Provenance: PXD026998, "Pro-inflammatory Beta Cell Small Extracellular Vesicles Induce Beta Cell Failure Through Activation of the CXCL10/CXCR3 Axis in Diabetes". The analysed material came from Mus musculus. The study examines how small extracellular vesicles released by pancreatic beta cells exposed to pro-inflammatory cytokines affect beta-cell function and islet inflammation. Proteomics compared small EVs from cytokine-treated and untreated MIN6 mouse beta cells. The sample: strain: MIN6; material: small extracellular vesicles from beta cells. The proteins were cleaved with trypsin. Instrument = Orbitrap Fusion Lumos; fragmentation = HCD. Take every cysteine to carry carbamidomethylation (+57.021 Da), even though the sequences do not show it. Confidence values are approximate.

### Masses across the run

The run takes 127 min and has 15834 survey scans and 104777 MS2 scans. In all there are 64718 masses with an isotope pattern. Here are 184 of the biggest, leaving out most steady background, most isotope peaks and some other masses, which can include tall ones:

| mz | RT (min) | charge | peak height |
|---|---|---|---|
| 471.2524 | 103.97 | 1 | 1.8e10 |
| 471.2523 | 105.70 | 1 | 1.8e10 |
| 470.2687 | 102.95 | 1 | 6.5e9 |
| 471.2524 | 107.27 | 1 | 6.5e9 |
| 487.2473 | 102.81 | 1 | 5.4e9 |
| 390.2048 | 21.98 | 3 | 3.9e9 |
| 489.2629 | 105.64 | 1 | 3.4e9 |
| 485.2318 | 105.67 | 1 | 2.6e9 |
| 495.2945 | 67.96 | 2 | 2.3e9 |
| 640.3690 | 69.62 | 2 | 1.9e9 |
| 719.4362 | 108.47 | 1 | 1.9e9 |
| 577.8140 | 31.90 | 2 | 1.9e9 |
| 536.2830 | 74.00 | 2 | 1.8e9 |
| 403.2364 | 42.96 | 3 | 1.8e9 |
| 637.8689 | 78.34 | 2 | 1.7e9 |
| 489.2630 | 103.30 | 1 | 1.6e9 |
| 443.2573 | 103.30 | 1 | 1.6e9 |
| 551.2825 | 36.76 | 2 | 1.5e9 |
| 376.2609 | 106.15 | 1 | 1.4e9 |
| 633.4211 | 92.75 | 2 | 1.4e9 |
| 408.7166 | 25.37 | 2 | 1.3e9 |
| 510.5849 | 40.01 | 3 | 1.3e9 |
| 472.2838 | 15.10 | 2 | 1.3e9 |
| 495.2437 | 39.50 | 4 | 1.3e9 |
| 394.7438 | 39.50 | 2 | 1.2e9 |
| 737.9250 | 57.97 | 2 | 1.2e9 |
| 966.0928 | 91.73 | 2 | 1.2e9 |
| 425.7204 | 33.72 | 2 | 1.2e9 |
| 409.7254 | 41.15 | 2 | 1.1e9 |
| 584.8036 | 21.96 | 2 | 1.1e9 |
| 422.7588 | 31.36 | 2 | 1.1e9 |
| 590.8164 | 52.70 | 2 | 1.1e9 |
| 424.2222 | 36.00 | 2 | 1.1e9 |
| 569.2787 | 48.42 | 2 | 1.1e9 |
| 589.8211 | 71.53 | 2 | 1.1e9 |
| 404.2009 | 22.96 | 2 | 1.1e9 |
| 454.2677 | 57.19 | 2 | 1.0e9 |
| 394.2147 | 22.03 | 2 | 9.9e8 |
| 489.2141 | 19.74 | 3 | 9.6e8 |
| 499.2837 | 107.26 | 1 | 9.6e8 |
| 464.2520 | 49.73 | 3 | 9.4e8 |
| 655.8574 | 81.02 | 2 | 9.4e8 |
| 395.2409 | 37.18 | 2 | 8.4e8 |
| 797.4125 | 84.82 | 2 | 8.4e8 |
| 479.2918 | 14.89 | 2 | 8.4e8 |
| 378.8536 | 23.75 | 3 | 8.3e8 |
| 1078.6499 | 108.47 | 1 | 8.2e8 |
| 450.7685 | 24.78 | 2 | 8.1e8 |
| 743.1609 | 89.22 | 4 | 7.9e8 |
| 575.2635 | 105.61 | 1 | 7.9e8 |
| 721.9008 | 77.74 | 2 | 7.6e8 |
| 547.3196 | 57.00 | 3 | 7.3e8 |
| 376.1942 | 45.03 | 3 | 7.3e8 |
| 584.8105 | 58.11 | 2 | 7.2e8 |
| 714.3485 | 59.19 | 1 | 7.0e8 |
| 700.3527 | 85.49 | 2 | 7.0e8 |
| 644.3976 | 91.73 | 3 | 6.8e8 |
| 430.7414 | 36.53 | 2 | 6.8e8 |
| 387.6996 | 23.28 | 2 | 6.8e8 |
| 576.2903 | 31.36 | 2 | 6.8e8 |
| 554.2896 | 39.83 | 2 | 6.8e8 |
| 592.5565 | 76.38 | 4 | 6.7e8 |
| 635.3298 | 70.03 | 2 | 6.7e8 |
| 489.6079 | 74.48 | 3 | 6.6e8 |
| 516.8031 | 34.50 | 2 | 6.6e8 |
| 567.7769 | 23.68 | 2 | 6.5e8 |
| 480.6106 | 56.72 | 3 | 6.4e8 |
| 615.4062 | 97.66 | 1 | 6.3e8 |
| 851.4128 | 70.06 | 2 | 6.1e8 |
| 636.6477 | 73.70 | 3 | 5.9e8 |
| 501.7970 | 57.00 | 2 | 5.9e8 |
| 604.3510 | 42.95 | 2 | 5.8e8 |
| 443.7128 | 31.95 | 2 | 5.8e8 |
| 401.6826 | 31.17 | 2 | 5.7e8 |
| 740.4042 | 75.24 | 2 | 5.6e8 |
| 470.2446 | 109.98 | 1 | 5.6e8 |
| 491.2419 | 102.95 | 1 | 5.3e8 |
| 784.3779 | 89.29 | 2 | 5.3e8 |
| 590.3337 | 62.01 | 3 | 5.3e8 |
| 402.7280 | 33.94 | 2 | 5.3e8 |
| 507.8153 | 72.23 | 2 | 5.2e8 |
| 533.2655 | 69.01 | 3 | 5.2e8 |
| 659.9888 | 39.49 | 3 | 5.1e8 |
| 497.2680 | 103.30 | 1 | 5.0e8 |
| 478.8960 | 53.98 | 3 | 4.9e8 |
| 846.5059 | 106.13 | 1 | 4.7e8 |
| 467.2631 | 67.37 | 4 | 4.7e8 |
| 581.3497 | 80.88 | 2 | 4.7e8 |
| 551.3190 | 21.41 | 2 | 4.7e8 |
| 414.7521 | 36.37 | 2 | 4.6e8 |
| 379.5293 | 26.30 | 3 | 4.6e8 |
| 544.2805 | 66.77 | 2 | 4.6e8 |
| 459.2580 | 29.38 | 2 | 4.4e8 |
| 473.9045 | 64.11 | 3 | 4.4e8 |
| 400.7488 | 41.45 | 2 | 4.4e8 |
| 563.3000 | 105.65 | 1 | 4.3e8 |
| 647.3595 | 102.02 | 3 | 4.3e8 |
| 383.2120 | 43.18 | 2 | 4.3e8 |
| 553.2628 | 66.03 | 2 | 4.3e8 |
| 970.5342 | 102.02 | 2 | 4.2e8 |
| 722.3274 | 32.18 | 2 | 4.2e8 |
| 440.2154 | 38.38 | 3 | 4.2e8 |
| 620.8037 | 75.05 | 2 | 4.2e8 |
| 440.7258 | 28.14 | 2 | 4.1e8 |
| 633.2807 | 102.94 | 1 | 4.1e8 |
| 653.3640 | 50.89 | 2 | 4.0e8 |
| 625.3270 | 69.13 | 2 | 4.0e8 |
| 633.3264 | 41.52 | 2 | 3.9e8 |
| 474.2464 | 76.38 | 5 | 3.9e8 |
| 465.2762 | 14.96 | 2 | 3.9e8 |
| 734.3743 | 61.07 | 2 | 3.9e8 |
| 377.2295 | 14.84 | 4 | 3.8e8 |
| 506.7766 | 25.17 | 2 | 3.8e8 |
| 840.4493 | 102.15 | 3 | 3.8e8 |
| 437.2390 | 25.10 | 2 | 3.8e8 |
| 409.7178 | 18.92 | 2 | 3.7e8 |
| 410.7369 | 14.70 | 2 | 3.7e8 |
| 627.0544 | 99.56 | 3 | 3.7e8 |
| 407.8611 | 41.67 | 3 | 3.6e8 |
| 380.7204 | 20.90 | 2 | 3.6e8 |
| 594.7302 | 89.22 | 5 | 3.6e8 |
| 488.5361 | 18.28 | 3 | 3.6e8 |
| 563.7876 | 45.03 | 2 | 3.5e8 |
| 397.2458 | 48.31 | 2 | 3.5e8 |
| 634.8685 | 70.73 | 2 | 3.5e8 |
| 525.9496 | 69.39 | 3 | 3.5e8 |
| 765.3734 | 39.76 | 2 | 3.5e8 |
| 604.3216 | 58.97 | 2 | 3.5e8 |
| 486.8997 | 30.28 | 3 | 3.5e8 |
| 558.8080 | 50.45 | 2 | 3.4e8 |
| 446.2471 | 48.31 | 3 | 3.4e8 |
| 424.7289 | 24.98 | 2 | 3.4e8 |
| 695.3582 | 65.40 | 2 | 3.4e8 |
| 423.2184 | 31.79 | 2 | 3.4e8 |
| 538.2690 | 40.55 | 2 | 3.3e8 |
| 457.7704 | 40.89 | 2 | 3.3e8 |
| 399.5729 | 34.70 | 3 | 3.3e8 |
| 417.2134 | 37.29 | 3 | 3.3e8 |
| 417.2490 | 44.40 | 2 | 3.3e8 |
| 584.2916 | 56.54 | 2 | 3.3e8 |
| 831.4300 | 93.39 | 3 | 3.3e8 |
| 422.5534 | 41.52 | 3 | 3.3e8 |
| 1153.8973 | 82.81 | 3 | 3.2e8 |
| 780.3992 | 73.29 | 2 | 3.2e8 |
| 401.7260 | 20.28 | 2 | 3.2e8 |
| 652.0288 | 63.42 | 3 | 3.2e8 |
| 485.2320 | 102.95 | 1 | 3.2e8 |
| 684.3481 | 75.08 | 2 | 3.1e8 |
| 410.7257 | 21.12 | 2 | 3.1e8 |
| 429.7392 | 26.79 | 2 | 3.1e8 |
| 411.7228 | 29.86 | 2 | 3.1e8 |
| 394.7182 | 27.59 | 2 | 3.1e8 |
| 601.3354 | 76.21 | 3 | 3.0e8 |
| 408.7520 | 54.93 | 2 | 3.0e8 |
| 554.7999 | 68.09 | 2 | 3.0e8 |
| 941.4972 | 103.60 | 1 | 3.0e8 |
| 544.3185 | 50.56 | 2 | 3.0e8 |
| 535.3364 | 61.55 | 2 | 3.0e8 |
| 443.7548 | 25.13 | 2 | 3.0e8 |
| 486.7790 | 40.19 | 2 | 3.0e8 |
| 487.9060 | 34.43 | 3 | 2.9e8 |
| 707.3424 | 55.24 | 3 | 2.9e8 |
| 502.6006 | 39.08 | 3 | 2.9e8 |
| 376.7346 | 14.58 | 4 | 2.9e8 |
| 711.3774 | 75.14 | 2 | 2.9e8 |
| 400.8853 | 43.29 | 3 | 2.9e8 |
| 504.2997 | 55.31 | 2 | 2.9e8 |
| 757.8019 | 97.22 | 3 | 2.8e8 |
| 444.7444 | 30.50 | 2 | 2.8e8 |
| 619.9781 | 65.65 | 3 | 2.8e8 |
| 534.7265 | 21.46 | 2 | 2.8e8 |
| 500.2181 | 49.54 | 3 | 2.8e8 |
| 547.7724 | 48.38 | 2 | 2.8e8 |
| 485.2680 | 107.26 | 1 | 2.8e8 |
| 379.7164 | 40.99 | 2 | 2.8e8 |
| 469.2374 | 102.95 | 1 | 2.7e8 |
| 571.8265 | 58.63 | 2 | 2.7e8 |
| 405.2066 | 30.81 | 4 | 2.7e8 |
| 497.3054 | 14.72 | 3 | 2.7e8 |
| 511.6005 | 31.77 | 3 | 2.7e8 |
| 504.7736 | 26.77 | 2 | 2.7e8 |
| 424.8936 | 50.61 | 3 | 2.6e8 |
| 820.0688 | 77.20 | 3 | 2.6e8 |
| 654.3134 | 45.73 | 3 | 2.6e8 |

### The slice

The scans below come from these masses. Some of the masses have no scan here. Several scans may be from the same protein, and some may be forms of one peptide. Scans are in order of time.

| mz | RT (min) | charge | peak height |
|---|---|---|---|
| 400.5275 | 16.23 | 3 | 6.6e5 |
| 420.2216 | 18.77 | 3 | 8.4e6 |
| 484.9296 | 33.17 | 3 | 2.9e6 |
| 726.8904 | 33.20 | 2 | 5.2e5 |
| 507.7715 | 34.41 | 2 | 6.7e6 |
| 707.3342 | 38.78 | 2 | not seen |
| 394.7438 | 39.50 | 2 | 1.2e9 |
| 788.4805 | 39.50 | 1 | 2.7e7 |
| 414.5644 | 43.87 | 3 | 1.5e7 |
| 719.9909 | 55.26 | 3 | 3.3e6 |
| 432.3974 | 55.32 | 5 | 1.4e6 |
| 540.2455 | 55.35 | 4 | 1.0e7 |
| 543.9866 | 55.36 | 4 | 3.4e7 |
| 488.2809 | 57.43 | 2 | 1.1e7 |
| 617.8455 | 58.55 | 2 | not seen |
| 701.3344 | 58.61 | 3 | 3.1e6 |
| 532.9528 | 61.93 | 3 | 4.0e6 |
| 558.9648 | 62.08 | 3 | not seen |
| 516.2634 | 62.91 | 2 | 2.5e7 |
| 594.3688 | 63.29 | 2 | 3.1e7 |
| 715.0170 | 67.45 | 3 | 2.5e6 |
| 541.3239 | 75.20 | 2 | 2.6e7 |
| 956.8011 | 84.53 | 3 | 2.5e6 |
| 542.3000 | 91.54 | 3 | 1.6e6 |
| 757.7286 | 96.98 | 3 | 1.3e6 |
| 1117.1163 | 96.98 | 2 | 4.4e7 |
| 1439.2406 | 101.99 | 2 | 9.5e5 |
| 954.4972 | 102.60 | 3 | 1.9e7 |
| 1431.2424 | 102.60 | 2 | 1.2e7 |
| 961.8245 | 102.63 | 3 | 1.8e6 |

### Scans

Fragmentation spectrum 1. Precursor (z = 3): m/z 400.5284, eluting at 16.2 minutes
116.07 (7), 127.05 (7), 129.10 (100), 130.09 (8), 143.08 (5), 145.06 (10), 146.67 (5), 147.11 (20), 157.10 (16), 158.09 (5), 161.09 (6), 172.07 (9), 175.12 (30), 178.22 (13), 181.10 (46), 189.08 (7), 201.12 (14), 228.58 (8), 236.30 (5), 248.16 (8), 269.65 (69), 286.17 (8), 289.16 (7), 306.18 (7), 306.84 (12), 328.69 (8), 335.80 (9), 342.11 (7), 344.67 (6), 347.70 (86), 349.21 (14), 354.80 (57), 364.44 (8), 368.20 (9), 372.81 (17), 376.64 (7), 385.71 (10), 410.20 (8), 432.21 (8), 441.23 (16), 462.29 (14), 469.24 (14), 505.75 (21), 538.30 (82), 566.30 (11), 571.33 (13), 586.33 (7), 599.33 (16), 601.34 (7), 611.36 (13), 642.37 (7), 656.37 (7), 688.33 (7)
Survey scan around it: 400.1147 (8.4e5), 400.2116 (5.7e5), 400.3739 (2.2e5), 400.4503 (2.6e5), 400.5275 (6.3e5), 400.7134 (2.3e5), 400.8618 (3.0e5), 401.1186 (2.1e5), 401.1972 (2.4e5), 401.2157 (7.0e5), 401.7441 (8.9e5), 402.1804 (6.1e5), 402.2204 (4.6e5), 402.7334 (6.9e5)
What each peak is: 129.10: y(1)-H2O, 505.75: y(9)-NH3++, 147.11: y(1), 441.23: y(8)-H2O++, 462.29: y(4), 349.21: y(3), 145.06: a(2), 385.71: y(7)++, 130.09: y(1)-NH3, 328.69: y(6)++, 248.16: y(2), 116.07: y(2)-NH3++, 656.37: y(6)
Peptide call: DGQENGHITTK
Probability correct: 0.99

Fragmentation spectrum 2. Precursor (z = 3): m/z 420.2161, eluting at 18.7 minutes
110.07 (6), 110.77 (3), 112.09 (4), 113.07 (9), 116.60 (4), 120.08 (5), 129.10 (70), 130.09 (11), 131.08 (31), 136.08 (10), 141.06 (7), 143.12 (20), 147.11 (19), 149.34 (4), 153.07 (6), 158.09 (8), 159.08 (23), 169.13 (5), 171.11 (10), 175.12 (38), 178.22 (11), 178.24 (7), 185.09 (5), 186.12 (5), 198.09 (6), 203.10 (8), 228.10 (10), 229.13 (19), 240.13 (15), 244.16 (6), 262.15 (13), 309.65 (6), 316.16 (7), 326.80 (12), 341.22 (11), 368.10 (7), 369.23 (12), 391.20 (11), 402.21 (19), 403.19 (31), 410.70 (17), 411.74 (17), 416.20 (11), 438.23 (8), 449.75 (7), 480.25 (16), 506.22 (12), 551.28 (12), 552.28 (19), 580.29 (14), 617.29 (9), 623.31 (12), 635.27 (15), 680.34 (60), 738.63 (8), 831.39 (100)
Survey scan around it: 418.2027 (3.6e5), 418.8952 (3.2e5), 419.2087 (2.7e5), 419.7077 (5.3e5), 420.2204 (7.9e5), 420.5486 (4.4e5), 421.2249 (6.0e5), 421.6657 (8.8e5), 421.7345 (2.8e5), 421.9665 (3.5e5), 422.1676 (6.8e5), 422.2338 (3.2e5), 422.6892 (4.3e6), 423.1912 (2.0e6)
What each peak is: 831.39: y(7), 175.12: y(1), 143.12: a(2), 480.25: y(8)++, 635.27: y(5), 580.29: y(10)++, 262.15: y(2), 506.22: y(4), 416.20: y(7)++, 391.20: y(3), 171.11: b(2), 158.09: y(1)-NH3, 112.09: Imm-R-NH3
Peptide call: VAEKPVEDESR
Probability correct: 0.99

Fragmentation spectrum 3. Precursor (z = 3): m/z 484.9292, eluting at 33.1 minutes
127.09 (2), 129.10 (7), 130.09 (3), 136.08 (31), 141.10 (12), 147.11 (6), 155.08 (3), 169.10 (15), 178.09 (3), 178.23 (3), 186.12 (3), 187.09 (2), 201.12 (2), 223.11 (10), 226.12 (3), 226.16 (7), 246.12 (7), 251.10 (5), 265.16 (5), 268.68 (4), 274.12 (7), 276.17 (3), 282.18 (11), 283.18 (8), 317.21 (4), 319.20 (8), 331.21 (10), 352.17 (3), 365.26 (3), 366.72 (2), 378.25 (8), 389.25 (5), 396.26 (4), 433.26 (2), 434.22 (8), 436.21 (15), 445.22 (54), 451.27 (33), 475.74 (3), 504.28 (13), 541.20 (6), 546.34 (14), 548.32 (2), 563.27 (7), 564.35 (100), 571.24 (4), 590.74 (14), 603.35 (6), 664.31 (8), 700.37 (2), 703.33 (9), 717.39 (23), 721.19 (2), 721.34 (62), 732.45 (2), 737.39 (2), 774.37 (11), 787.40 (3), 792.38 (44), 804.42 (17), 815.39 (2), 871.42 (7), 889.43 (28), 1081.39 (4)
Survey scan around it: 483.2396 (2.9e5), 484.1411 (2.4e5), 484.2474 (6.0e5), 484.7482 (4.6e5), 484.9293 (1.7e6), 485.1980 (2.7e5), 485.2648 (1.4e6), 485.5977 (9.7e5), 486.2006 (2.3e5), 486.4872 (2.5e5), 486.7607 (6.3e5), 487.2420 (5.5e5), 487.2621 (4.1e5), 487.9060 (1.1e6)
What each peak is: 564.35: b(6), 721.34: y(7), 445.22: y(9)++, 792.38: y(8), 451.27: b(5), 889.43: y(9), 436.21: y(9)-H2O++, 169.10: PA internal, 546.34: b(6)-H2O, 141.10: PA-CO internal, 774.37: y(8)-H2O, 282.18: PAL internal, 331.21: b(7)++, 703.33: y(7)-H2O, 319.20: y(3), 664.31: y(6), 283.18: b(3), 434.22: y(4), 129.10: y(1)-H2O, 563.27: y(5), 226.16: PK internal, 871.42: y(9)-H2O, 147.11: y(1), 265.16: b(3)-H2O, 571.24: PAGTED internal, 352.17: y(7)-H2O++, 226.12: PAG internal, 130.09: y(1)-NH3, 155.08: b(2), 732.45: b(8), 127.09: a(2), 201.12: y(2)-NH3, 433.26: b(5)-H2O, 366.72: b(8)++
Peptide call: GPKPALPAGTEDTAK
Probability correct: 0.99

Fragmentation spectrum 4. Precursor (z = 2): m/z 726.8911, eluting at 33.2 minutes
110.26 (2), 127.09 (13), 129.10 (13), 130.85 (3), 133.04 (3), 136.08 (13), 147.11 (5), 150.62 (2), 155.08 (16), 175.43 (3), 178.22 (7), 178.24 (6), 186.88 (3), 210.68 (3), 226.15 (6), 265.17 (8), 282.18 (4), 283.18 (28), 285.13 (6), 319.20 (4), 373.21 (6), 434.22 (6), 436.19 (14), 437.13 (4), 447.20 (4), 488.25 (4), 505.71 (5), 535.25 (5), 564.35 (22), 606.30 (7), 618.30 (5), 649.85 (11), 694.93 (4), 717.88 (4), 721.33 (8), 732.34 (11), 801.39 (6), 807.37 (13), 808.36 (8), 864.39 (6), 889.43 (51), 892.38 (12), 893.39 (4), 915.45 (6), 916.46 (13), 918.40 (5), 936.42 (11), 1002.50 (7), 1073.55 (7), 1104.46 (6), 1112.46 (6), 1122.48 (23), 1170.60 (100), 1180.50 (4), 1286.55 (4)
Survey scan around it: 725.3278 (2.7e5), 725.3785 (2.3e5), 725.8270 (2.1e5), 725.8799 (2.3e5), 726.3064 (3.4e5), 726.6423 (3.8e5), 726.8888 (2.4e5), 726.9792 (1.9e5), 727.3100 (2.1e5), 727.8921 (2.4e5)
The same neutral mass as scan 3, at another charge and at about the same time. Shared peaks include scan 3's b(2), b(3), b(6), y(1), y(3), y(4), y(7) and y(9).
What each peak is: 1170.60: y(12), 889.43: y(9), 283.18: b(3), 564.35: b(6), 155.08: b(2), 129.10: y(1)-H2O, 127.09: a(2), 649.85: y(13)++, 265.17: b(3)-H2O, 721.33: y(7), 1073.55: y(11), 1002.50: y(10), 226.15: PK internal, 434.22: y(4), 147.11: y(1), 717.88: p-H2O++, 282.18: PAL internal, 319.20: y(3)
Peptide call: GPKPALPAGTEDTAK
Probability correct: 0.99

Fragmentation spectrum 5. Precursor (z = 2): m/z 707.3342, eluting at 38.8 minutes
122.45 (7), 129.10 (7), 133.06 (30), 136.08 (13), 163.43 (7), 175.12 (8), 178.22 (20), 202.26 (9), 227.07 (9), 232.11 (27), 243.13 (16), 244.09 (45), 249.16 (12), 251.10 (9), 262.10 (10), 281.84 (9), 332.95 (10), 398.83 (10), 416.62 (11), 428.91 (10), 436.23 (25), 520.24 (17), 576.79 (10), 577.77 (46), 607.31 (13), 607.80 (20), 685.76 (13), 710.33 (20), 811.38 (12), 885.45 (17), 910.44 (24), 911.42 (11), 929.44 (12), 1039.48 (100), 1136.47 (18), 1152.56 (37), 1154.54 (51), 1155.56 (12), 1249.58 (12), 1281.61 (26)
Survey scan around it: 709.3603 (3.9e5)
What each peak is: 1039.48: b(10), 244.09: y(2)-H2O, 1152.56: b(11), 133.06: y(1), 1281.61: b(12), 910.44: b(9), 710.33: b(7), 520.24: b(10)++, 243.13: EI internal, 811.38: b(8), 262.10: y(2), 576.79: b(11)++
Peptide call: SGTNNHVTVEIEN
Probability correct: 0.99

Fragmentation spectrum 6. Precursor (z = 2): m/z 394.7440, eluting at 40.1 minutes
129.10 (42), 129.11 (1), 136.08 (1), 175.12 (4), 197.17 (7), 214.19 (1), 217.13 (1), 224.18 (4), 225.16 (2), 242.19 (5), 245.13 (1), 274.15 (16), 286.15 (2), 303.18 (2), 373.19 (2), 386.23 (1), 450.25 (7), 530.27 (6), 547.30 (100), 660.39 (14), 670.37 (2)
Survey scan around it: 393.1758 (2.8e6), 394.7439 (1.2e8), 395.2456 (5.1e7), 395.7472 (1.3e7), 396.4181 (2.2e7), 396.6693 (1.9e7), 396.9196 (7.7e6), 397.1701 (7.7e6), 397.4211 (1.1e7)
What each peak is: 547.30: y(5), 274.15: y(5)++, 660.39: y(6), 530.27: y(5)-NH3, 242.19: b(2), 224.18: b(2)-H2O, 175.12: y(1), 225.16: b(2)-NH3, 373.19: AAMV internal, 386.23: p-NH3++, 214.19: a(2), 129.11: Imm-R
Peptide call: KIAAMVR
Probability correct: 0.85

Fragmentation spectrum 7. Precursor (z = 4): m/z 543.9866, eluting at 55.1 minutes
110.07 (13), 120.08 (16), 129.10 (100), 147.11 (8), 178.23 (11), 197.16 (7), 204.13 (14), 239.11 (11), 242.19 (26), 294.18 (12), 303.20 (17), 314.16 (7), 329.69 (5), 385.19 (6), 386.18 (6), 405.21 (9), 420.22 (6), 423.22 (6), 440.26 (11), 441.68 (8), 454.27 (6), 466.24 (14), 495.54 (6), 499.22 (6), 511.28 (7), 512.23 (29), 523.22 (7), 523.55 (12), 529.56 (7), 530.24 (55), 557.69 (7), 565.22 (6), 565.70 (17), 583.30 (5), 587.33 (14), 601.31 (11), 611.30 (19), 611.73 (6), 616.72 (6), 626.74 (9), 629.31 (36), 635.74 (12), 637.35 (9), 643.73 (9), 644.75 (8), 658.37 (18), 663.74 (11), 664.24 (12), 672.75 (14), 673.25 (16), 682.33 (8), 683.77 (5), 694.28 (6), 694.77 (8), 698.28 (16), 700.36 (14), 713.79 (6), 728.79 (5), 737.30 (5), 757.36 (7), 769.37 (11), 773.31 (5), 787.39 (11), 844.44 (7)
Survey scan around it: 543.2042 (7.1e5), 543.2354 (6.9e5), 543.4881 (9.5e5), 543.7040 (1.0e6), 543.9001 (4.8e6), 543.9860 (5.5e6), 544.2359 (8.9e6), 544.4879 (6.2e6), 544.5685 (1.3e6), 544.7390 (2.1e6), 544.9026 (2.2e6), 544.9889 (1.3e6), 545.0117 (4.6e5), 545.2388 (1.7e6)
What each peak is: 129.10: y(1)-H2O, 530.24: b(5), 629.31: b(6), 512.23: b(5)-H2O, 611.30: b(6)-H2O, 658.37: y(6), 303.20: y(3), 120.08: Imm-F, 466.24: y(9)++, 204.13: y(2), 587.33: y(5), 110.07: Imm-H, 787.39: b(8), 239.11: b(2), 440.26: y(4), 601.31: a(6), 769.37: b(8)-H2O, 147.11: y(1), 682.33: b(7)-H2O, 844.44: y(8), 385.19: b(8)-H2O++, 386.18: b(3), 728.79: y(14)-NH3++, 329.69: y(6)++, 737.30: y(14)++
Peptide call: HTFSGVASVESSSGEAFHVGK with an iron(III) ion in place of three protons (+52.911 Da) (unlocalised)
Probability correct: 0.90

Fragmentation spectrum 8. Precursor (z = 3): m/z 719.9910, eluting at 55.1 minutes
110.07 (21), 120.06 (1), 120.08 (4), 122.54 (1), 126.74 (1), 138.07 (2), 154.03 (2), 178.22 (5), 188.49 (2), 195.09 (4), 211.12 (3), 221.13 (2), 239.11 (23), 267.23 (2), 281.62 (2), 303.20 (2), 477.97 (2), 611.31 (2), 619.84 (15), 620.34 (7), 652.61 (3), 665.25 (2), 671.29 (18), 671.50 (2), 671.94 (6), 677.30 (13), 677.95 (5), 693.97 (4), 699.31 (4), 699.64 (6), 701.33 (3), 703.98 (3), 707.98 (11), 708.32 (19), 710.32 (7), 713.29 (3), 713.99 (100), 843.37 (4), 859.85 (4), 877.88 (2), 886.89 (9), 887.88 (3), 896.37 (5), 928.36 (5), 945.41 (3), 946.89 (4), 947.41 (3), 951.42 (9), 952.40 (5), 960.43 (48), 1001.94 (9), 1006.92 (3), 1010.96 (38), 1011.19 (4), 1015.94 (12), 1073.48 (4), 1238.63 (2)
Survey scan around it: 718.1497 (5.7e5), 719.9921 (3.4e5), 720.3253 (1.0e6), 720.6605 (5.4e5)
What each peak is: no assignments
Peptide call: no peptide assigned

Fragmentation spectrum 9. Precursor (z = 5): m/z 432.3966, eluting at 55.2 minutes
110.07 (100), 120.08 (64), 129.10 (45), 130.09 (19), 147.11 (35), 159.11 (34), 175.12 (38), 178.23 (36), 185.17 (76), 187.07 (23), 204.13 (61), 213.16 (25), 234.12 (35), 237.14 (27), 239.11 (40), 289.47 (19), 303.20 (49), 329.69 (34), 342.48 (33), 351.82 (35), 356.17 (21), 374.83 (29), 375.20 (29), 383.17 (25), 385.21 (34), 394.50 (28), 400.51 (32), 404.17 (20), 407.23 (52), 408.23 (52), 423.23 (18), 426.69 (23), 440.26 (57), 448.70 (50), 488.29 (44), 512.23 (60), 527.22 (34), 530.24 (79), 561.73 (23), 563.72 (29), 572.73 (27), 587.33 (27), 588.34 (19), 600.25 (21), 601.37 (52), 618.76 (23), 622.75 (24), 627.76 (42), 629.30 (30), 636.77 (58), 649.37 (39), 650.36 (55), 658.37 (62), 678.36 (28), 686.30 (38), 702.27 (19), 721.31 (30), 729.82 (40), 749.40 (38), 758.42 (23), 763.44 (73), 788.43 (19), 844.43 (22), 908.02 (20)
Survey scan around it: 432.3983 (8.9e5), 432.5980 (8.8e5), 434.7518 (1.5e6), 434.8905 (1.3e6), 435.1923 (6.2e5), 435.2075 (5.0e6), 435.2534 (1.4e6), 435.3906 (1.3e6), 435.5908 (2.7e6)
Compared with scan 7, this peptide measures about 14.97 Da lighter. Shared peaks include that scan's y(1), y(2), y(3), y(4), y(5), y(6), y(6)++ and y(8). Moved by the same mass, divided by the ion's charge: scan 7's y(14)++ to 729.82.
What each peak is: 110.07: Imm-H, 530.24: b(5), 120.08: Imm-F, 658.37: y(6), 204.13: y(2), 512.23: b(5)-H2O, 636.77: y(12)++, 440.26: y(4), 303.20: y(3), 129.10: y(1)-H2O, 627.76: y(12)-H2O++, 239.11: b(2), 729.82: y(14)++, 686.30: y(13)++, 147.11: y(1), 329.69: y(6)++, 385.21: y(7)-H2O++, 527.22: b(10)++, 629.30: b(6), 237.14: HV internal, 587.33: y(5), 561.73: b(11)-H2O++, 187.07: GE internal, 844.43: y(8), 356.17: AFH internal, 130.09: y(1)-NH3
Peptide call: HTFSGVASVESSSGEAFHVGK plus a calcium ion in place of two protons (+37.947 Da), site not determined
Probability correct: 0.90

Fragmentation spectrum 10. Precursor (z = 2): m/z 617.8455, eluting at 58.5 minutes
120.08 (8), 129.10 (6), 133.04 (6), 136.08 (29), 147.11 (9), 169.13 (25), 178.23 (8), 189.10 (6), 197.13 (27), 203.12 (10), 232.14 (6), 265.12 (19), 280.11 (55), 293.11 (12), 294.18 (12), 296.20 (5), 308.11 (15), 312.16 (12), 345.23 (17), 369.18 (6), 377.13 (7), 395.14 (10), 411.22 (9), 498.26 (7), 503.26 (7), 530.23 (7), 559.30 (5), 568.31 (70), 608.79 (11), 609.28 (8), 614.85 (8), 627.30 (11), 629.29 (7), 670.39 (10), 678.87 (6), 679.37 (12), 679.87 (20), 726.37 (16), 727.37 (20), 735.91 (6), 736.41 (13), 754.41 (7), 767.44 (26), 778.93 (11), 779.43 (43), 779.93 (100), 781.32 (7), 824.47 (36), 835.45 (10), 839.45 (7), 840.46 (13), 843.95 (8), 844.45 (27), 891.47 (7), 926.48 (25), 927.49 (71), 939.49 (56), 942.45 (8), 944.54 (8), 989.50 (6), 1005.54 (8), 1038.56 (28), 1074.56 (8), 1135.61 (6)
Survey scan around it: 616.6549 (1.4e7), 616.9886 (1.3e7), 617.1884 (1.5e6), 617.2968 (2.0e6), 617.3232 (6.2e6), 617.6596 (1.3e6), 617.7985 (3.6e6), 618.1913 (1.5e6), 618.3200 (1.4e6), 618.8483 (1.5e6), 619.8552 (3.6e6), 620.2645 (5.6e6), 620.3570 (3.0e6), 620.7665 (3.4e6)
What each peak is: 568.31: y(11)++, 939.49: y(9), 824.47: y(8), 1038.56: y(10), 197.13: b(2), 767.44: y(7), 169.13: a(2), 345.23: y(3), 312.16: PVD internal, 670.39: y(6), 411.22: b(4), 1135.61: y(11), 369.18: PVDG internal, 232.14: y(2), 559.30: y(11)-H2O++, 296.20: b(3)
Peptide call: VPVDGPPIDIGR
Probability correct: 0.99
Probable second peptide in the scan: CFSLVESTYK [z=2] - 147.11: y(1), 308.11: b(2), 395.14: b(3), 498.26: y(4), 627.30: y(5), 726.37: y(6), 839.45: y(7), 926.48: y(8)

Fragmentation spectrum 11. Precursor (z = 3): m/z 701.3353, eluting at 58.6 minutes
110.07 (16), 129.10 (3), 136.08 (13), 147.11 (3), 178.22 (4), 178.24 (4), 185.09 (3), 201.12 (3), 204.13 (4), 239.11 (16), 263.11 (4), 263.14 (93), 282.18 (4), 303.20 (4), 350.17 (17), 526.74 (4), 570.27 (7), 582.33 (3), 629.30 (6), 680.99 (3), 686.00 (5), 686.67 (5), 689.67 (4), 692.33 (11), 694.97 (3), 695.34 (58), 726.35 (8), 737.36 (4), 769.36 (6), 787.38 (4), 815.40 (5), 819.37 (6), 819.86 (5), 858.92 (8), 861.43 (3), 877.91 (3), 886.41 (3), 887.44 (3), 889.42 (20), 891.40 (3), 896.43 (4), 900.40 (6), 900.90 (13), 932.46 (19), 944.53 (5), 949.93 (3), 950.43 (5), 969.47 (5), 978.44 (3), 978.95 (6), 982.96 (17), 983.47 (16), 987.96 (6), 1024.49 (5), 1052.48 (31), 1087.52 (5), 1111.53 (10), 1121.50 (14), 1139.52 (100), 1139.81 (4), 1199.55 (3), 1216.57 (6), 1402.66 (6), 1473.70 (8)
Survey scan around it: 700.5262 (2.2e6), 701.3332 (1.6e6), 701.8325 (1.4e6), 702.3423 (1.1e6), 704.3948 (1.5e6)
What each peak is: 695.34: p-H2O+++, 932.46: y(19)++, 982.96: y(20)++, 110.07: Imm-H, 983.47: y(10)-NH3, 239.11: b(2), 1473.70: y(15), 858.92: y(18)++, 1402.66: y(14), 629.30: b(6), 978.95: b(20)++ isotope, 900.40: b(18)++, 769.36: b(8)-H2O, 1216.57: y(12), 815.40: y(17)++, 1087.52: y(11), 204.13: y(2), 303.20: y(3), 787.38: b(8), 737.36: y(15)++, 896.43: y(9)-NH3, 129.10: y(1)-H2O, 978.44: b(20)++, 1199.55: y(12)-NH3, 147.11: y(1), 949.93: b(19)++, 891.40: b(18)-H2O++
Peptide call: HTFSGVASVESSSGE[-18.0106]AFHVGK
Probability correct: 0.35
Close rivals: HTFSGVASVESSS[-18.0106]GEAFHVGK (0.25); HTFSGVASVESS[-18.0106]SGEAFHVGK (0.10); HTFSGVASVES[-18.0106]SSGEAFHVGK (0.10)
The site of the modification is ambiguous.

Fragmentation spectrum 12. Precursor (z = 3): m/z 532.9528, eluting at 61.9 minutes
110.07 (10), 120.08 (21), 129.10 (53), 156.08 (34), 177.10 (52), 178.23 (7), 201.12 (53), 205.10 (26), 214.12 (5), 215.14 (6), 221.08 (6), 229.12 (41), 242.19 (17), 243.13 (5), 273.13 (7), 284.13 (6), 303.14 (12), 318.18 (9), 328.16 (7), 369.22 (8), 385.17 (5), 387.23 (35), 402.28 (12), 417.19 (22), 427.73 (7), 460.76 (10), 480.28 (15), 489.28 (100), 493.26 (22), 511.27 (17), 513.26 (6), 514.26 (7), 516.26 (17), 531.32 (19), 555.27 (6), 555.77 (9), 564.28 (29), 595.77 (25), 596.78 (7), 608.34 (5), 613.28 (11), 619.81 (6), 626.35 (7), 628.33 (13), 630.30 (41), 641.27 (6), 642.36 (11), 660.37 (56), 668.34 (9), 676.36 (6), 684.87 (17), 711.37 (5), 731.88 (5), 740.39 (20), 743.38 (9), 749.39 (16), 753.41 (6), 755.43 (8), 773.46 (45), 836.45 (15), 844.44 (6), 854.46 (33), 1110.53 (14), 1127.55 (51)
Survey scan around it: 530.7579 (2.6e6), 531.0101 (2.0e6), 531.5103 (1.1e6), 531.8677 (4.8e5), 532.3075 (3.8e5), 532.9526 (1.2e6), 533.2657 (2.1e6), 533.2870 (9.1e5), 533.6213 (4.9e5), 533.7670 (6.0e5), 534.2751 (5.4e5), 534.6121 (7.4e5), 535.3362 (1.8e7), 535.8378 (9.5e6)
What each peak is: 201.12: a(2), 1127.55: y(10), 630.30: y(5), 229.12: b(2), 156.08: y(1), 854.46: b(8), 564.28: y(10)++, 417.19: y(3), 120.08: Imm-F, 740.39: y(13)-H2O++, 516.26: y(4), 684.87: y(12)++, 242.19: LK internal, 749.39: y(13)++, 836.45: b(8)-H2O, 1110.53: y(10)-NH3, 628.33: y(11)++, 303.14: y(2), 613.28: y(5)-NH3, 110.07: Imm-H, 743.38: y(6), 555.77: y(10)-NH3++, 328.16: NVN internal, 427.73: b(8)++, 844.44: y(7), 215.14: TL internal, 619.81: y(11)-NH3++, 284.13: PGE internal, 676.36: y(12)-NH3++, 753.41: b(7), 555.27: y(10)-H2O++, 243.13: EL internal, 385.17: PGET internal, 214.12: NV internal
Peptide call: VELKPGETLNVNFH
Probability correct: 0.99

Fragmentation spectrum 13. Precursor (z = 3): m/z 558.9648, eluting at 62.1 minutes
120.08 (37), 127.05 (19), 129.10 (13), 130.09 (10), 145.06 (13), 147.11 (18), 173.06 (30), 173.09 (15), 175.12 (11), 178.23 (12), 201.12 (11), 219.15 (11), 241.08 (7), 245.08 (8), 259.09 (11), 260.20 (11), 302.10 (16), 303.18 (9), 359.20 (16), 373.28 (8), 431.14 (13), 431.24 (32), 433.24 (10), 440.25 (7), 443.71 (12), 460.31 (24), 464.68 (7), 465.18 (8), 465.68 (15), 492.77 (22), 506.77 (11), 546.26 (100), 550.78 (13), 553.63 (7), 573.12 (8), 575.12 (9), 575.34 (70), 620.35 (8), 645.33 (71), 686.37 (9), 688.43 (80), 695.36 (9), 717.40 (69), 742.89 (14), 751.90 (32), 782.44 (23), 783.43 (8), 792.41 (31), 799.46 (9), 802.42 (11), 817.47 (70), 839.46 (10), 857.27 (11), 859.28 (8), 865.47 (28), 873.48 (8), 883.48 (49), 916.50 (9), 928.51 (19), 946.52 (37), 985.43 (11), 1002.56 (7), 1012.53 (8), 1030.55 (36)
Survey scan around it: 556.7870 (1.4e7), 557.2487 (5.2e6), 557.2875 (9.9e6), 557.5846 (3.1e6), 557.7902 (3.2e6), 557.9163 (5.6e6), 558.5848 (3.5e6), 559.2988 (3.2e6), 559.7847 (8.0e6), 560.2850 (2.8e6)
What each peak is: 546.26: y(4), 645.33: y(5), 883.48: b(8), 120.08: Imm-F, 1030.55: b(9), 431.24: y(3), 751.90: y(12)++, 792.41: y(6), 865.47: b(8)-H2O, 782.44: b(7), 173.09: b(2), 742.89: y(12)-H2O++, 175.12: y(1), 506.77: b(9)-H2O++, 802.42: y(13)++, 433.24: b(8)-H2O++, 695.36: y(11)++, 303.18: y(2), 1012.53: b(9)-H2O, 1002.56: a(9)
Peptide call: ATIRPWGTFVDQQR
Probability correct: 0.99
Probable second peptide in the scan: GDEELDSLIK [z=2] - 147.11: y(1), 173.06: b(2), 260.20: y(2), 302.10: b(3), 373.28: y(3), 431.14: b(4), 460.31: y(4), 575.34: y(5), 688.43: y(6), 817.47: y(7), 946.52: y(8)

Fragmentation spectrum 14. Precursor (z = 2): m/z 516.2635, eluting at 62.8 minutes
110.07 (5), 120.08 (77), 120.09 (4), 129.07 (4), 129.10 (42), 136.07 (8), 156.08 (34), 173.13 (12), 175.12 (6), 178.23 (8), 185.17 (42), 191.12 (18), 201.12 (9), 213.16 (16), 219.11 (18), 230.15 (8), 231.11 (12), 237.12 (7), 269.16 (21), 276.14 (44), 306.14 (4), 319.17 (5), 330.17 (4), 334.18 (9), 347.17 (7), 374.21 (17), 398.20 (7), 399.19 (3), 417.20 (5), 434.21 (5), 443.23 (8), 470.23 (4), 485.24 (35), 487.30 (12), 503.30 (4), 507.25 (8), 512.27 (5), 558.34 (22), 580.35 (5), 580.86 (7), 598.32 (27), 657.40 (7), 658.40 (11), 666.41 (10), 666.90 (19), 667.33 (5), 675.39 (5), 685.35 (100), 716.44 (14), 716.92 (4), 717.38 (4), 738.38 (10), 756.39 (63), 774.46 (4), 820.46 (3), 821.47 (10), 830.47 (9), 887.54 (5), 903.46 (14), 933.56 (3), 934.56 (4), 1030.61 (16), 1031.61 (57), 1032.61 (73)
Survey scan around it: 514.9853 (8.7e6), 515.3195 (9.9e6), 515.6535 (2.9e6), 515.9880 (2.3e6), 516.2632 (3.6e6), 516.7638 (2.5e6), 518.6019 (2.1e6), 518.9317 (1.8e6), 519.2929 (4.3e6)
What each peak is: 685.35: y(6), 120.08: Imm-F, 756.39: y(7), 276.14: b(3), 485.24: y(4), 156.08: y(1), 598.32: y(5), 269.16: y(2), 219.11: AF internal, 191.12: AF-CO internal, 903.46: y(8), 173.13: SL-CO internal, 738.38: y(7)-H2O, 334.18: y(6)-H2O++, 201.12: SL internal, 507.25: p-H2O++, 443.23: y(8)-H2O++, 398.20: y(3), 347.17: b(4), 417.20: SLSE internal, 110.07: Imm-H, 434.21: b(5), 330.17: LSE internal, 129.07: b(2), 306.14: FAS internal
Peptide call: GAFASLSELH
Probability correct: 0.99

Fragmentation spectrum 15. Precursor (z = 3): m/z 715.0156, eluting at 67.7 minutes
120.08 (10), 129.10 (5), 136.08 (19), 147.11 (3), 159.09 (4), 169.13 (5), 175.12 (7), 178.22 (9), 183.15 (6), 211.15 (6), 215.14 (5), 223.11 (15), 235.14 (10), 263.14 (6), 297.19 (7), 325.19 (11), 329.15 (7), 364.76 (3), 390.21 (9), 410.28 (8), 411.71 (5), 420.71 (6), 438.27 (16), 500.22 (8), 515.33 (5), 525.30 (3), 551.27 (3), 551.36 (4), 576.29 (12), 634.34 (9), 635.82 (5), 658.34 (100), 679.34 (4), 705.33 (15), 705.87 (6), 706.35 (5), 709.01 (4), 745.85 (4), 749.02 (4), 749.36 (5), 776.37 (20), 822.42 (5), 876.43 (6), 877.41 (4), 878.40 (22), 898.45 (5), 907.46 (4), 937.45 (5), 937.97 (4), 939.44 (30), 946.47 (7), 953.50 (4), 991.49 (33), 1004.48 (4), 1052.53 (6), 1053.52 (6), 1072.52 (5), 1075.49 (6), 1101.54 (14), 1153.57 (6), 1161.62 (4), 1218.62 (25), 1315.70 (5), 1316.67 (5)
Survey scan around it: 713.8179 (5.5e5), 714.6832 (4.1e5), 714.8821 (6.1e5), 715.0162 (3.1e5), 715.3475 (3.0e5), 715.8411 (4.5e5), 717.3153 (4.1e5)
What each peak is: 939.44: y(7), 776.37: y(6), 136.08: Imm-Y, 705.33: y(5), 223.11: a(2), 576.29: y(4), 390.21: y(3), 175.12: y(1), 946.47: y(16)++, 1052.53: y(8), 1153.57: y(9), 1072.52: b(10)-H2O, 937.45: y(16)-H2O++, 159.09: Imm-W, 709.01: p-NH3+++, 937.97: y(16)-NH3++
Peptide call: SYPVGTQQQTLYAEWSQR as its M+1 isotope
Probability correct: 0.99

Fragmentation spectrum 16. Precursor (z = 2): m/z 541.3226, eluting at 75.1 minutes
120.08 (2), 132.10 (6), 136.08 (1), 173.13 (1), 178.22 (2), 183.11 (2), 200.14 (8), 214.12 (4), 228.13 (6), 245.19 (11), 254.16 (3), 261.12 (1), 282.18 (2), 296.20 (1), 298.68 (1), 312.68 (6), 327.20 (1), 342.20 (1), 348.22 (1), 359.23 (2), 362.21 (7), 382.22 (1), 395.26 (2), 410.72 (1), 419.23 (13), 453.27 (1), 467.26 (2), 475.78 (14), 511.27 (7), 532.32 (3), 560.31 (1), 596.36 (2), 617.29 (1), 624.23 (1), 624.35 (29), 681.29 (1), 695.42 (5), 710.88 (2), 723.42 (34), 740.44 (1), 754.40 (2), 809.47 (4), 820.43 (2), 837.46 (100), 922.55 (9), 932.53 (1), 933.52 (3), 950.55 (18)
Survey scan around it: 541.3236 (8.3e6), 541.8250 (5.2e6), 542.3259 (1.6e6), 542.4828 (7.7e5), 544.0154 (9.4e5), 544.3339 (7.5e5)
What each peak is: 837.46: b(7), 723.42: b(6), 624.35: b(5), 950.55: b(8), 475.78: b(8)++, 419.23: b(7)++, 245.19: y(2), 922.55: a(8), 200.14: NL-CO internal, 362.21: b(6)++, 511.27: b(4), 132.10: y(1), 228.13: NL internal, 312.68: b(5)++, 695.42: a(6), 809.47: a(7), 214.12: VN internal, 933.52: b(8)-NH3, 254.16: b(2), 532.32: p-H2O++, 596.36: a(5), 820.43: b(7)-NH3, 467.26: b(8)-NH3++, 359.23: y(3), 342.20: y(3)-NH3, 382.22: b(3), 410.72: b(7)-NH3++, 932.53: b(8)-H2O, 327.20: LVN internal
Peptide call: RPQELVNLL
Probability correct: 0.99

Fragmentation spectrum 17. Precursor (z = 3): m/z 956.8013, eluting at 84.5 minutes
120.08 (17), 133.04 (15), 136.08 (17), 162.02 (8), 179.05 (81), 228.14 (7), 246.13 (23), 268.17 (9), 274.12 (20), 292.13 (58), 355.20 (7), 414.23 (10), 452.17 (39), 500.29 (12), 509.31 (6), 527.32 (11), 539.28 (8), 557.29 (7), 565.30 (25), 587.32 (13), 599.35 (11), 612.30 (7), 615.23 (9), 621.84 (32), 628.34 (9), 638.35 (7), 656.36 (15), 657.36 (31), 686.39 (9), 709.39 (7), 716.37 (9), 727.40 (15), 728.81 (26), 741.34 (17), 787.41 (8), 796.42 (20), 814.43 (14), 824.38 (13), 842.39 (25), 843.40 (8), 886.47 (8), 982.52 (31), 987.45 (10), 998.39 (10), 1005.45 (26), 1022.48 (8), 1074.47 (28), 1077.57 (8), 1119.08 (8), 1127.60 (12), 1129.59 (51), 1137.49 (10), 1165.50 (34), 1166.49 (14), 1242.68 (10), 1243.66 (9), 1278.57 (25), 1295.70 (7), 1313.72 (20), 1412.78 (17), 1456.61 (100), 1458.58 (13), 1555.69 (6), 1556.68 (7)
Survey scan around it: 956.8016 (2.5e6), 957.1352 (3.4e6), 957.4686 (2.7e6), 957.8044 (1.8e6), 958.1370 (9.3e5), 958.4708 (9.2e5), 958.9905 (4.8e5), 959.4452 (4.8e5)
What each peak is: 1456.61: y(11), 179.05: y(1), 292.13: y(2), 1129.59: b(11), 452.17: y(3), 982.52: b(10), 728.81: y(11)++, 274.12: y(2)-H2O, 796.42: b(8)-H2O, 1313.72: b(13), 120.08: Imm-F, 136.08: Imm-Y, 1412.78: b(14), 741.34: PEKEQE internal, 133.04: Imm-C(cam), 656.36: b(6), 727.40: b(7), 814.43: b(8), 1127.60: b(21)++, 500.29: PAFLA internal, 527.32: b(5), 599.35: PAFLAV internal, 414.23: b(4), 1242.68: b(12), 615.23: y(4), 268.17: b(3)-H2O, 1119.08: b(21)-NH3++, 1295.70: b(13)-H2O, 355.20: PEK internal, 709.39: b(7)-H2O, 638.35: b(6)-H2O, 228.14: VQ internal, 1556.68: y(12) isotope, 612.30: PEKEQ internal, 509.31: b(5)-H2O, 1555.69: y(12)
Peptide call: VSVQLEASPAFLAVPEKEQETYCIC
Probability correct: 0.99

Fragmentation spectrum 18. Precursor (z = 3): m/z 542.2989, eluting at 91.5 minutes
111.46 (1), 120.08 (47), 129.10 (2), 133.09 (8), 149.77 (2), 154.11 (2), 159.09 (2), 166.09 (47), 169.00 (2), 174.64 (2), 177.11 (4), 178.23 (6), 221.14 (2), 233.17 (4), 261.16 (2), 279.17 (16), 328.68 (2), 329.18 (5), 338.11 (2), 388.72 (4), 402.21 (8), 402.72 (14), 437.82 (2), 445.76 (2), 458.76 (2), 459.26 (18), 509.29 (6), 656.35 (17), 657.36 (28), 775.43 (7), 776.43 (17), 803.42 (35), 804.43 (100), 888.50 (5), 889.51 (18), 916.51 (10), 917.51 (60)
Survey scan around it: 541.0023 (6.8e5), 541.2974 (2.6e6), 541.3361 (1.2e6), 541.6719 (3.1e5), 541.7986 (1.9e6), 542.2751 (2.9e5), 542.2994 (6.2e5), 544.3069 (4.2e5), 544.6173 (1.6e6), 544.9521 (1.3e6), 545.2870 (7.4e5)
What each peak is: no assignments
Peptide call: no reliable match

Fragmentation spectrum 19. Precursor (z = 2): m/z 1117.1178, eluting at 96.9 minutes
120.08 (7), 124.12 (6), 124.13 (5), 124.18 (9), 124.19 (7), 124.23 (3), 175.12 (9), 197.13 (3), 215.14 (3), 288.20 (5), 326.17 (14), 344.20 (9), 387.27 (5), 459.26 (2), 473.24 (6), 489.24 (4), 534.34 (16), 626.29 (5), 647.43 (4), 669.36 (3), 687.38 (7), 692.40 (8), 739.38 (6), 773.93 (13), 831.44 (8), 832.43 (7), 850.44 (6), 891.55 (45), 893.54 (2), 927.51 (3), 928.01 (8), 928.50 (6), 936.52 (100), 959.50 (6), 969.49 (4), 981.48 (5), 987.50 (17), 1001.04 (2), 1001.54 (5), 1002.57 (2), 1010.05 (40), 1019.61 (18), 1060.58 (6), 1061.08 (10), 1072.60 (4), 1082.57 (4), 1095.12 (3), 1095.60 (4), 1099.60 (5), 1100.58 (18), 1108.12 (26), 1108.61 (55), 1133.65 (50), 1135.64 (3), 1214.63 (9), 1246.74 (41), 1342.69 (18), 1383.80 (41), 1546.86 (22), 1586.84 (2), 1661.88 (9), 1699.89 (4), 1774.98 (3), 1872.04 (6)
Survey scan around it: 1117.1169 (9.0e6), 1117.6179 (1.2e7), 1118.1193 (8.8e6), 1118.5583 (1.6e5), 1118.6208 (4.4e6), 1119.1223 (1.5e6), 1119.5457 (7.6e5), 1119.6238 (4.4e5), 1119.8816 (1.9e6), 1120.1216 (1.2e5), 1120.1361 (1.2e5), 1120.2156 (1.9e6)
What each peak is: 936.52: y(15)++, 1108.61: p-NH3++, 1133.65: y(9), 891.55: y(7), 1246.74: y(10), 1383.80: y(11), 1010.05: y(16)++, 1108.12: p-H2O++, 1546.86: y(12), 1019.61: y(8), 1342.69: b(11), 1100.58: b(9), 987.50: b(8), 534.34: y(4), 326.17: PLD internal, 773.93: y(12)++, 1061.08: y(17)++ isotope, 175.12: y(1), 344.20: b(3)-H2O, 1214.63: b(10), 1661.88: y(13), 692.40: y(11)++, 928.01: y(15)-NH3++, 831.44: y(13)++, 120.08: Imm-F, 687.38: b(6), 832.43: b(7)-H2O, 1872.04: y(15), 1060.58: y(17)++, 959.50: a(8), 739.38: PLDYHL internal, 473.24: FPLD internal, 850.44: b(7), 288.20: y(2), 626.29: PLDYH internal, 1001.54: y(16)-NH3++, 387.27: y(3), 1699.89: b(14), 969.49: b(8)-H2O, 1082.57: b(9)-H2O, 647.43: y(5), 489.24: PLDY internal, 1774.98: y(14), 669.36: b(6)-H2O, 197.13: b(2)-H2O, 927.51: y(15)-H2O++, 215.14: b(2), 459.26: b(4), 1001.04: y(16)-H2O++
Peptide call: LTFPLDYHLNQPFIFVLR
Probability correct: 0.75
Close rivals: LTFPLDYHLNQPFLFVLR (0.20)
The I/L forms fit the peaks equally well.

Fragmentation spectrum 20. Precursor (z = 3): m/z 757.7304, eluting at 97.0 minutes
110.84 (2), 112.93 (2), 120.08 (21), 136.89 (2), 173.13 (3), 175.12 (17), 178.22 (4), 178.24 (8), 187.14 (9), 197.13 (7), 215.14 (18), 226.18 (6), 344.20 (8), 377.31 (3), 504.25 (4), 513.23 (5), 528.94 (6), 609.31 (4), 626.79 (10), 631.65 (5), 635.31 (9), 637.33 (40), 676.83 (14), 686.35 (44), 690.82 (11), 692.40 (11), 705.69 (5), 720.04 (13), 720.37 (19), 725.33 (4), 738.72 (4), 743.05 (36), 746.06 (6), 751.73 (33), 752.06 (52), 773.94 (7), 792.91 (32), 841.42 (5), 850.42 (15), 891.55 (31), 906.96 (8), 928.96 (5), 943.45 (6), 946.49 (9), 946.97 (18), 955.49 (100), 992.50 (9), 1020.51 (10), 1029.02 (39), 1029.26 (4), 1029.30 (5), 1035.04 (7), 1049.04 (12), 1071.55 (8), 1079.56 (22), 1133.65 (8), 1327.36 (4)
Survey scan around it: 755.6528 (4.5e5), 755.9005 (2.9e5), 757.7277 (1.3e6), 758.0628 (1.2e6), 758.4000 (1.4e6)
What each peak is: 955.49: y(15)++, 752.06: p-NH3+++, 686.35: y(16)+++, 637.33: y(15)+++, 1029.02: y(16)++, 751.73: p-H2O+++, 891.55: y(7), 1079.56: y(17)++, 120.08: Imm-F, 720.37: y(17)+++ isotope, 946.97: y(15)-NH3++, 215.14: b(2), 175.12: y(1), 850.42: y(13)++, 720.04: y(17)+++, 1049.04: b(17)++, 692.40: y(11)++, 690.82: b(11)++, 626.79: b(10)++, 1020.51: y(16)-NH3++, 187.14: a(2), 992.50: b(16)++, 946.49: y(15)-H2O++, 344.20: b(3)-H2O, 906.96: y(14)++, 1133.65: y(9), 773.94: y(12)++, 197.13: b(2)-H2O, 841.42: y(13)-H2O++, 513.23: b(8)++, 725.33: b(6)
Peptide call: LTFPLDYHLNQPFLFVLR with a potassium ion in place of a proton (+37.956 Da) (unlocalised)
Probability correct: 0.45
Close rivals: LTFPLDYHLNQPFIFVLR with a potassium ion in place of a proton (+37.956 Da) (unlocalised) (0.45)
The I/L forms fit the peaks equally well.

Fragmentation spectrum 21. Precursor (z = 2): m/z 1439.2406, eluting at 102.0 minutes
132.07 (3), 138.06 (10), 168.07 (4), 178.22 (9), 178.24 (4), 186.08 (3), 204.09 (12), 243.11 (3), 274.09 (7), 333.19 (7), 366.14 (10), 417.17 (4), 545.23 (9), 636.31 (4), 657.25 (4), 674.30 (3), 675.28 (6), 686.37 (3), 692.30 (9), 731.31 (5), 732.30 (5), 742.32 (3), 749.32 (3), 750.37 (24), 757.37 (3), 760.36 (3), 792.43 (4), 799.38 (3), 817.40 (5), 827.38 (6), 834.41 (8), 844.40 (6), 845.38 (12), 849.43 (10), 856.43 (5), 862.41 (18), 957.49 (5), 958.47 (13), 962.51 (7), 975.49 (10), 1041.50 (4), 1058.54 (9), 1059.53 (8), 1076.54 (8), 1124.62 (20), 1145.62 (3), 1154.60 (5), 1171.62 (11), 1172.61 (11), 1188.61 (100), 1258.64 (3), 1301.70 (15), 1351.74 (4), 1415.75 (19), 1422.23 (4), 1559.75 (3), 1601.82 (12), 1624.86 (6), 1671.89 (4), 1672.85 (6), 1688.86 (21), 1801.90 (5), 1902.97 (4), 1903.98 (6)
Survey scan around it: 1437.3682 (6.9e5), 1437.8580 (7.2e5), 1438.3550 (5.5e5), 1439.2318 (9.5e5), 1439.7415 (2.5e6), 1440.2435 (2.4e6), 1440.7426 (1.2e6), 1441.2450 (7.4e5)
What each peak is: 1188.61: y(10), 750.37: y(6), 1688.86: y(14), 1124.62: y(10)-CH4SO, 1415.75: y(12), 862.41: b(8), 1301.70: y(11), 958.47: b(9)-NH3, 845.38: b(8)-NH3, 1601.82: y(13), 1172.61: b(11)-NH3, 1171.62: b(11)-H2O, 849.43: y(7), 975.49: b(9), 692.30: b(6), 545.23: b(5), 1058.54: b(10)-H2O, 1076.54: b(10), 1059.53: b(10)-NH3, 834.41: a(8), 962.51: y(8), 333.19: y(2), 844.40: b(8)-H2O, 1903.98: y(16) isotope, 1624.86: y(14)-CH4SO, 675.28: b(6)-NH3, 1672.85: b(15)-NH3, 732.30: b(7)-NH3, 957.49: b(9)-H2O, 1801.90: y(15), 731.31: b(7)-H2O, 1902.97: y(16), 1351.74: y(12)-CH4SO, 417.17: b(4), 636.31: y(5), 1258.64: b(12)-H2O, 686.37: y(6)-CH4SO, 243.11: QN internal, 1559.75: b(14)-NH3, 674.30: b(6)-H2O, 749.32: b(7)
Peptide call: SSQNQFGILTLSWNIPELVNM[+15.9949]GVWK
Probability correct: 0.99

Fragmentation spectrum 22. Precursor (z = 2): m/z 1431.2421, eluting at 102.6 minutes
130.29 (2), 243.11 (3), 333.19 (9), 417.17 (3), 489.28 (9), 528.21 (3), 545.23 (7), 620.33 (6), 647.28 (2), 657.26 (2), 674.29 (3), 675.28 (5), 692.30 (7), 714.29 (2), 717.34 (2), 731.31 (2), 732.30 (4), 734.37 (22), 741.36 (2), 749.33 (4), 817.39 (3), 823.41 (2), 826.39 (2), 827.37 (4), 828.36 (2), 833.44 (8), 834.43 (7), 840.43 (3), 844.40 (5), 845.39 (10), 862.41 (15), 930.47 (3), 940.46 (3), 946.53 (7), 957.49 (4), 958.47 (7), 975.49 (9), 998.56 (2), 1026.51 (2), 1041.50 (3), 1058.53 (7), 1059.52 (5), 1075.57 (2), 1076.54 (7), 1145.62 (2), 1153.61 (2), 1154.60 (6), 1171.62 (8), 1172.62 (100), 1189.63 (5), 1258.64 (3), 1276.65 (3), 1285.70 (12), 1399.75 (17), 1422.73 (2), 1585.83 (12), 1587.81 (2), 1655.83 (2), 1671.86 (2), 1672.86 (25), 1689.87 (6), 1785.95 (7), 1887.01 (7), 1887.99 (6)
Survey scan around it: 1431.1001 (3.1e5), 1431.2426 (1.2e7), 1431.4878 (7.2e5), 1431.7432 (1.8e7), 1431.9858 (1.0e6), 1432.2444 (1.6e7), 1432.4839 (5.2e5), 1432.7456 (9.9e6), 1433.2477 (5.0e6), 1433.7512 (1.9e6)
Against scan 21, the neutral mass is about 16.00 Da lighter. The peaks in common include that scan's b(4), b(5), b(6), b(7), b(8), b(9), b(10) and y(2). Moved by the same mass: that scan's y(5) to 620.33, y(6) to 734.37, y(7) to 833.44, y(8) to 946.53, y(10) to 1172.62.
What each peak is: 1172.62: y(10), 1672.86: y(14), 734.37: y(6), 1399.75: y(12), 862.41: b(8), 1285.70: y(11), 1585.83: y(13), 845.39: b(8)-NH3, 975.49: b(9), 489.28: y(4), 333.19: y(2), 1171.62: b(11)-H2O, 833.44: y(7), 692.30: b(6), 1058.53: b(10)-H2O, 545.23: b(5), 958.47: b(9)-NH3, 1887.01: y(16), 1785.95: y(15), 946.53: y(8), 1076.54: b(10), 1154.60: y(10)-H2O, 620.33: y(5), 1689.87: b(15), 844.40: b(8)-H2O, 1189.63: b(11), 1059.52: b(10)-NH3, 675.28: b(6)-NH3, 732.30: b(7)-NH3, 749.33: b(7), 957.49: b(9)-H2O, 528.21: b(5)-NH3, 1258.64: b(12)-H2O, 1276.65: b(12), 243.11: QN internal, 417.17: b(4), 674.29: b(6)-H2O, 1671.86: b(15)-H2O, 731.31: b(7)-H2O, 1655.83: y(14)-NH3, 717.34: y(6)-NH3, 1075.57: y(9), 1422.73: p-NH3++
Peptide call: SSQNQFGILTLSWNIPELVNMGVWK
Probability correct: 0.99

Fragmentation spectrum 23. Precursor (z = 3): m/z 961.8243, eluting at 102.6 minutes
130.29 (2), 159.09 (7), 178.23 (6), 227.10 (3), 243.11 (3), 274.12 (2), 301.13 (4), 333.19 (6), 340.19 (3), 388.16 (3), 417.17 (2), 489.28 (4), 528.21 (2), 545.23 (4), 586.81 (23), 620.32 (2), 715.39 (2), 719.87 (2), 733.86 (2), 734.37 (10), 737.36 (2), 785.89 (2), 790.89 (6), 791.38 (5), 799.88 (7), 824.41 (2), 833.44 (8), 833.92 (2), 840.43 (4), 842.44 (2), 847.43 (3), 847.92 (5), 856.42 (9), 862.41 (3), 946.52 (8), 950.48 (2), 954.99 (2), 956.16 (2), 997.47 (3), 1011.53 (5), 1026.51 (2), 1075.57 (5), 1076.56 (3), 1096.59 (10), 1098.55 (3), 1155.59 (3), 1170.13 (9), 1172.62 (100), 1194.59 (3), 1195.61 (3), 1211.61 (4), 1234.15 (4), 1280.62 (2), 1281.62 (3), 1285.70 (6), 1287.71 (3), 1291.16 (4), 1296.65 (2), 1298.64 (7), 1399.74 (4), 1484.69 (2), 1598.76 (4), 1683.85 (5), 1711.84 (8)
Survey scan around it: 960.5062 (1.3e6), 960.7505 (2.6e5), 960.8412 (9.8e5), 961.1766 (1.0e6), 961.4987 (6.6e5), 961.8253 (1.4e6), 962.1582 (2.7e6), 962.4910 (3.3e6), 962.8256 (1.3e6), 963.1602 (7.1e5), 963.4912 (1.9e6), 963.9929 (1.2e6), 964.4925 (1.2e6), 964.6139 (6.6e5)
What each peak is: no assignments
Peptide call: unknown

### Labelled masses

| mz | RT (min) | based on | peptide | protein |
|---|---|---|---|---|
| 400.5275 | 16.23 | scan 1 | DGQENGHITTK | Igf2r |
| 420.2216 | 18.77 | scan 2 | VAEKPVEDESR | - |
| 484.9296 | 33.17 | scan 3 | GPKPALPAGTEDTAK | - |
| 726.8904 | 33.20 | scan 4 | GPKPALPAGTEDTAK | - |
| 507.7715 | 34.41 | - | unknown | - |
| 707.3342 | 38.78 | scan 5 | SGTNNHVTVEIEN | Zdhhc20 |
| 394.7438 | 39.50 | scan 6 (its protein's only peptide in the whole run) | KIAAMVR | Dnah11 (rests on one peptide) |
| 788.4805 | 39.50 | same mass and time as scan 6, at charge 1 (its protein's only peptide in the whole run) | KIAAMVR | Dnah11 (rests on one peptide) |
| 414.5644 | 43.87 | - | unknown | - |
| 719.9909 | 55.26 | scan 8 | unknown | - |
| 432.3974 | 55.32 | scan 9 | HTFSGVASVESSSGEAFHVGK with a calcium ion in place of two protons (+37.947 Da); the site is not settled | - |
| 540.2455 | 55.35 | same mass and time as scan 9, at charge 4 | HTFSGVASVESSSGEAFHVGK + a calcium ion in place of two protons (+37.947 Da) (site open) | - |
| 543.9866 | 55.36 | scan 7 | HTFSGVASVESSSGEAFHVGK with an iron(III) ion in place of three protons (+52.911 Da); the site is not settled | - |
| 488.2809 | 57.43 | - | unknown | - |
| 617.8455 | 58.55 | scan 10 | VPVDGPPIDIGR | Igf2r |
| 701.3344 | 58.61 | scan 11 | HTFSGVASVESSSGE[-18.0106]AFHVGK (site uncertain) | - |
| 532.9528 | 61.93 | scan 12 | VELKPGETLNVNFH | - |
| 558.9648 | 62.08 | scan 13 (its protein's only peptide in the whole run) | ATIRPWGTFVDQQR | Rabac1 (rests on one peptide) |
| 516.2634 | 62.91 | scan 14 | GAFASLSELH | - |
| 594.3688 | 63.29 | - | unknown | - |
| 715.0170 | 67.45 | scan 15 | SYPVGTQQQTLYAEWSQR as its M+1 isotope | Pappa2 |
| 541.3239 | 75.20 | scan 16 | RPQELVNLL | - |
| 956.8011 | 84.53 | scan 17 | VSVQLEASPAFLAVPEKEQETYCIC | - |
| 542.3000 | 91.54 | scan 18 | unknown | - |
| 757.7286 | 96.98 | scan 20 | LTFPLDYHLNQPFLFVLR + a potassium ion in place of a proton (+37.956 Da) (site open) (I or L uncertain) | - |
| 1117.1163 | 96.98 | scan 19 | LTFPLDYHLNQPFIFVLR (I or L uncertain) | - |
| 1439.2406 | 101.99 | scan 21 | SSQNQFGILTLSWNIPELVNM[+15.9949]GVWK | - |
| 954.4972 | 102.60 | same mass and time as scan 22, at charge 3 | SSQNQFGILTLSWNIPELVNMGVWK | - |
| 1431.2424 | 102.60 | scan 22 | SSQNQFGILTLSWNIPELVNMGVWK | - |
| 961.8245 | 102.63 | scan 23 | unknown | - |

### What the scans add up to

- Scans 1 and 10: 2 peptides of Cation-independent mannose-6-phosphate receptor (Igf2r, Q07113). These scans cover residues 1708-1719 and 2374-2384 of its 2483 residues.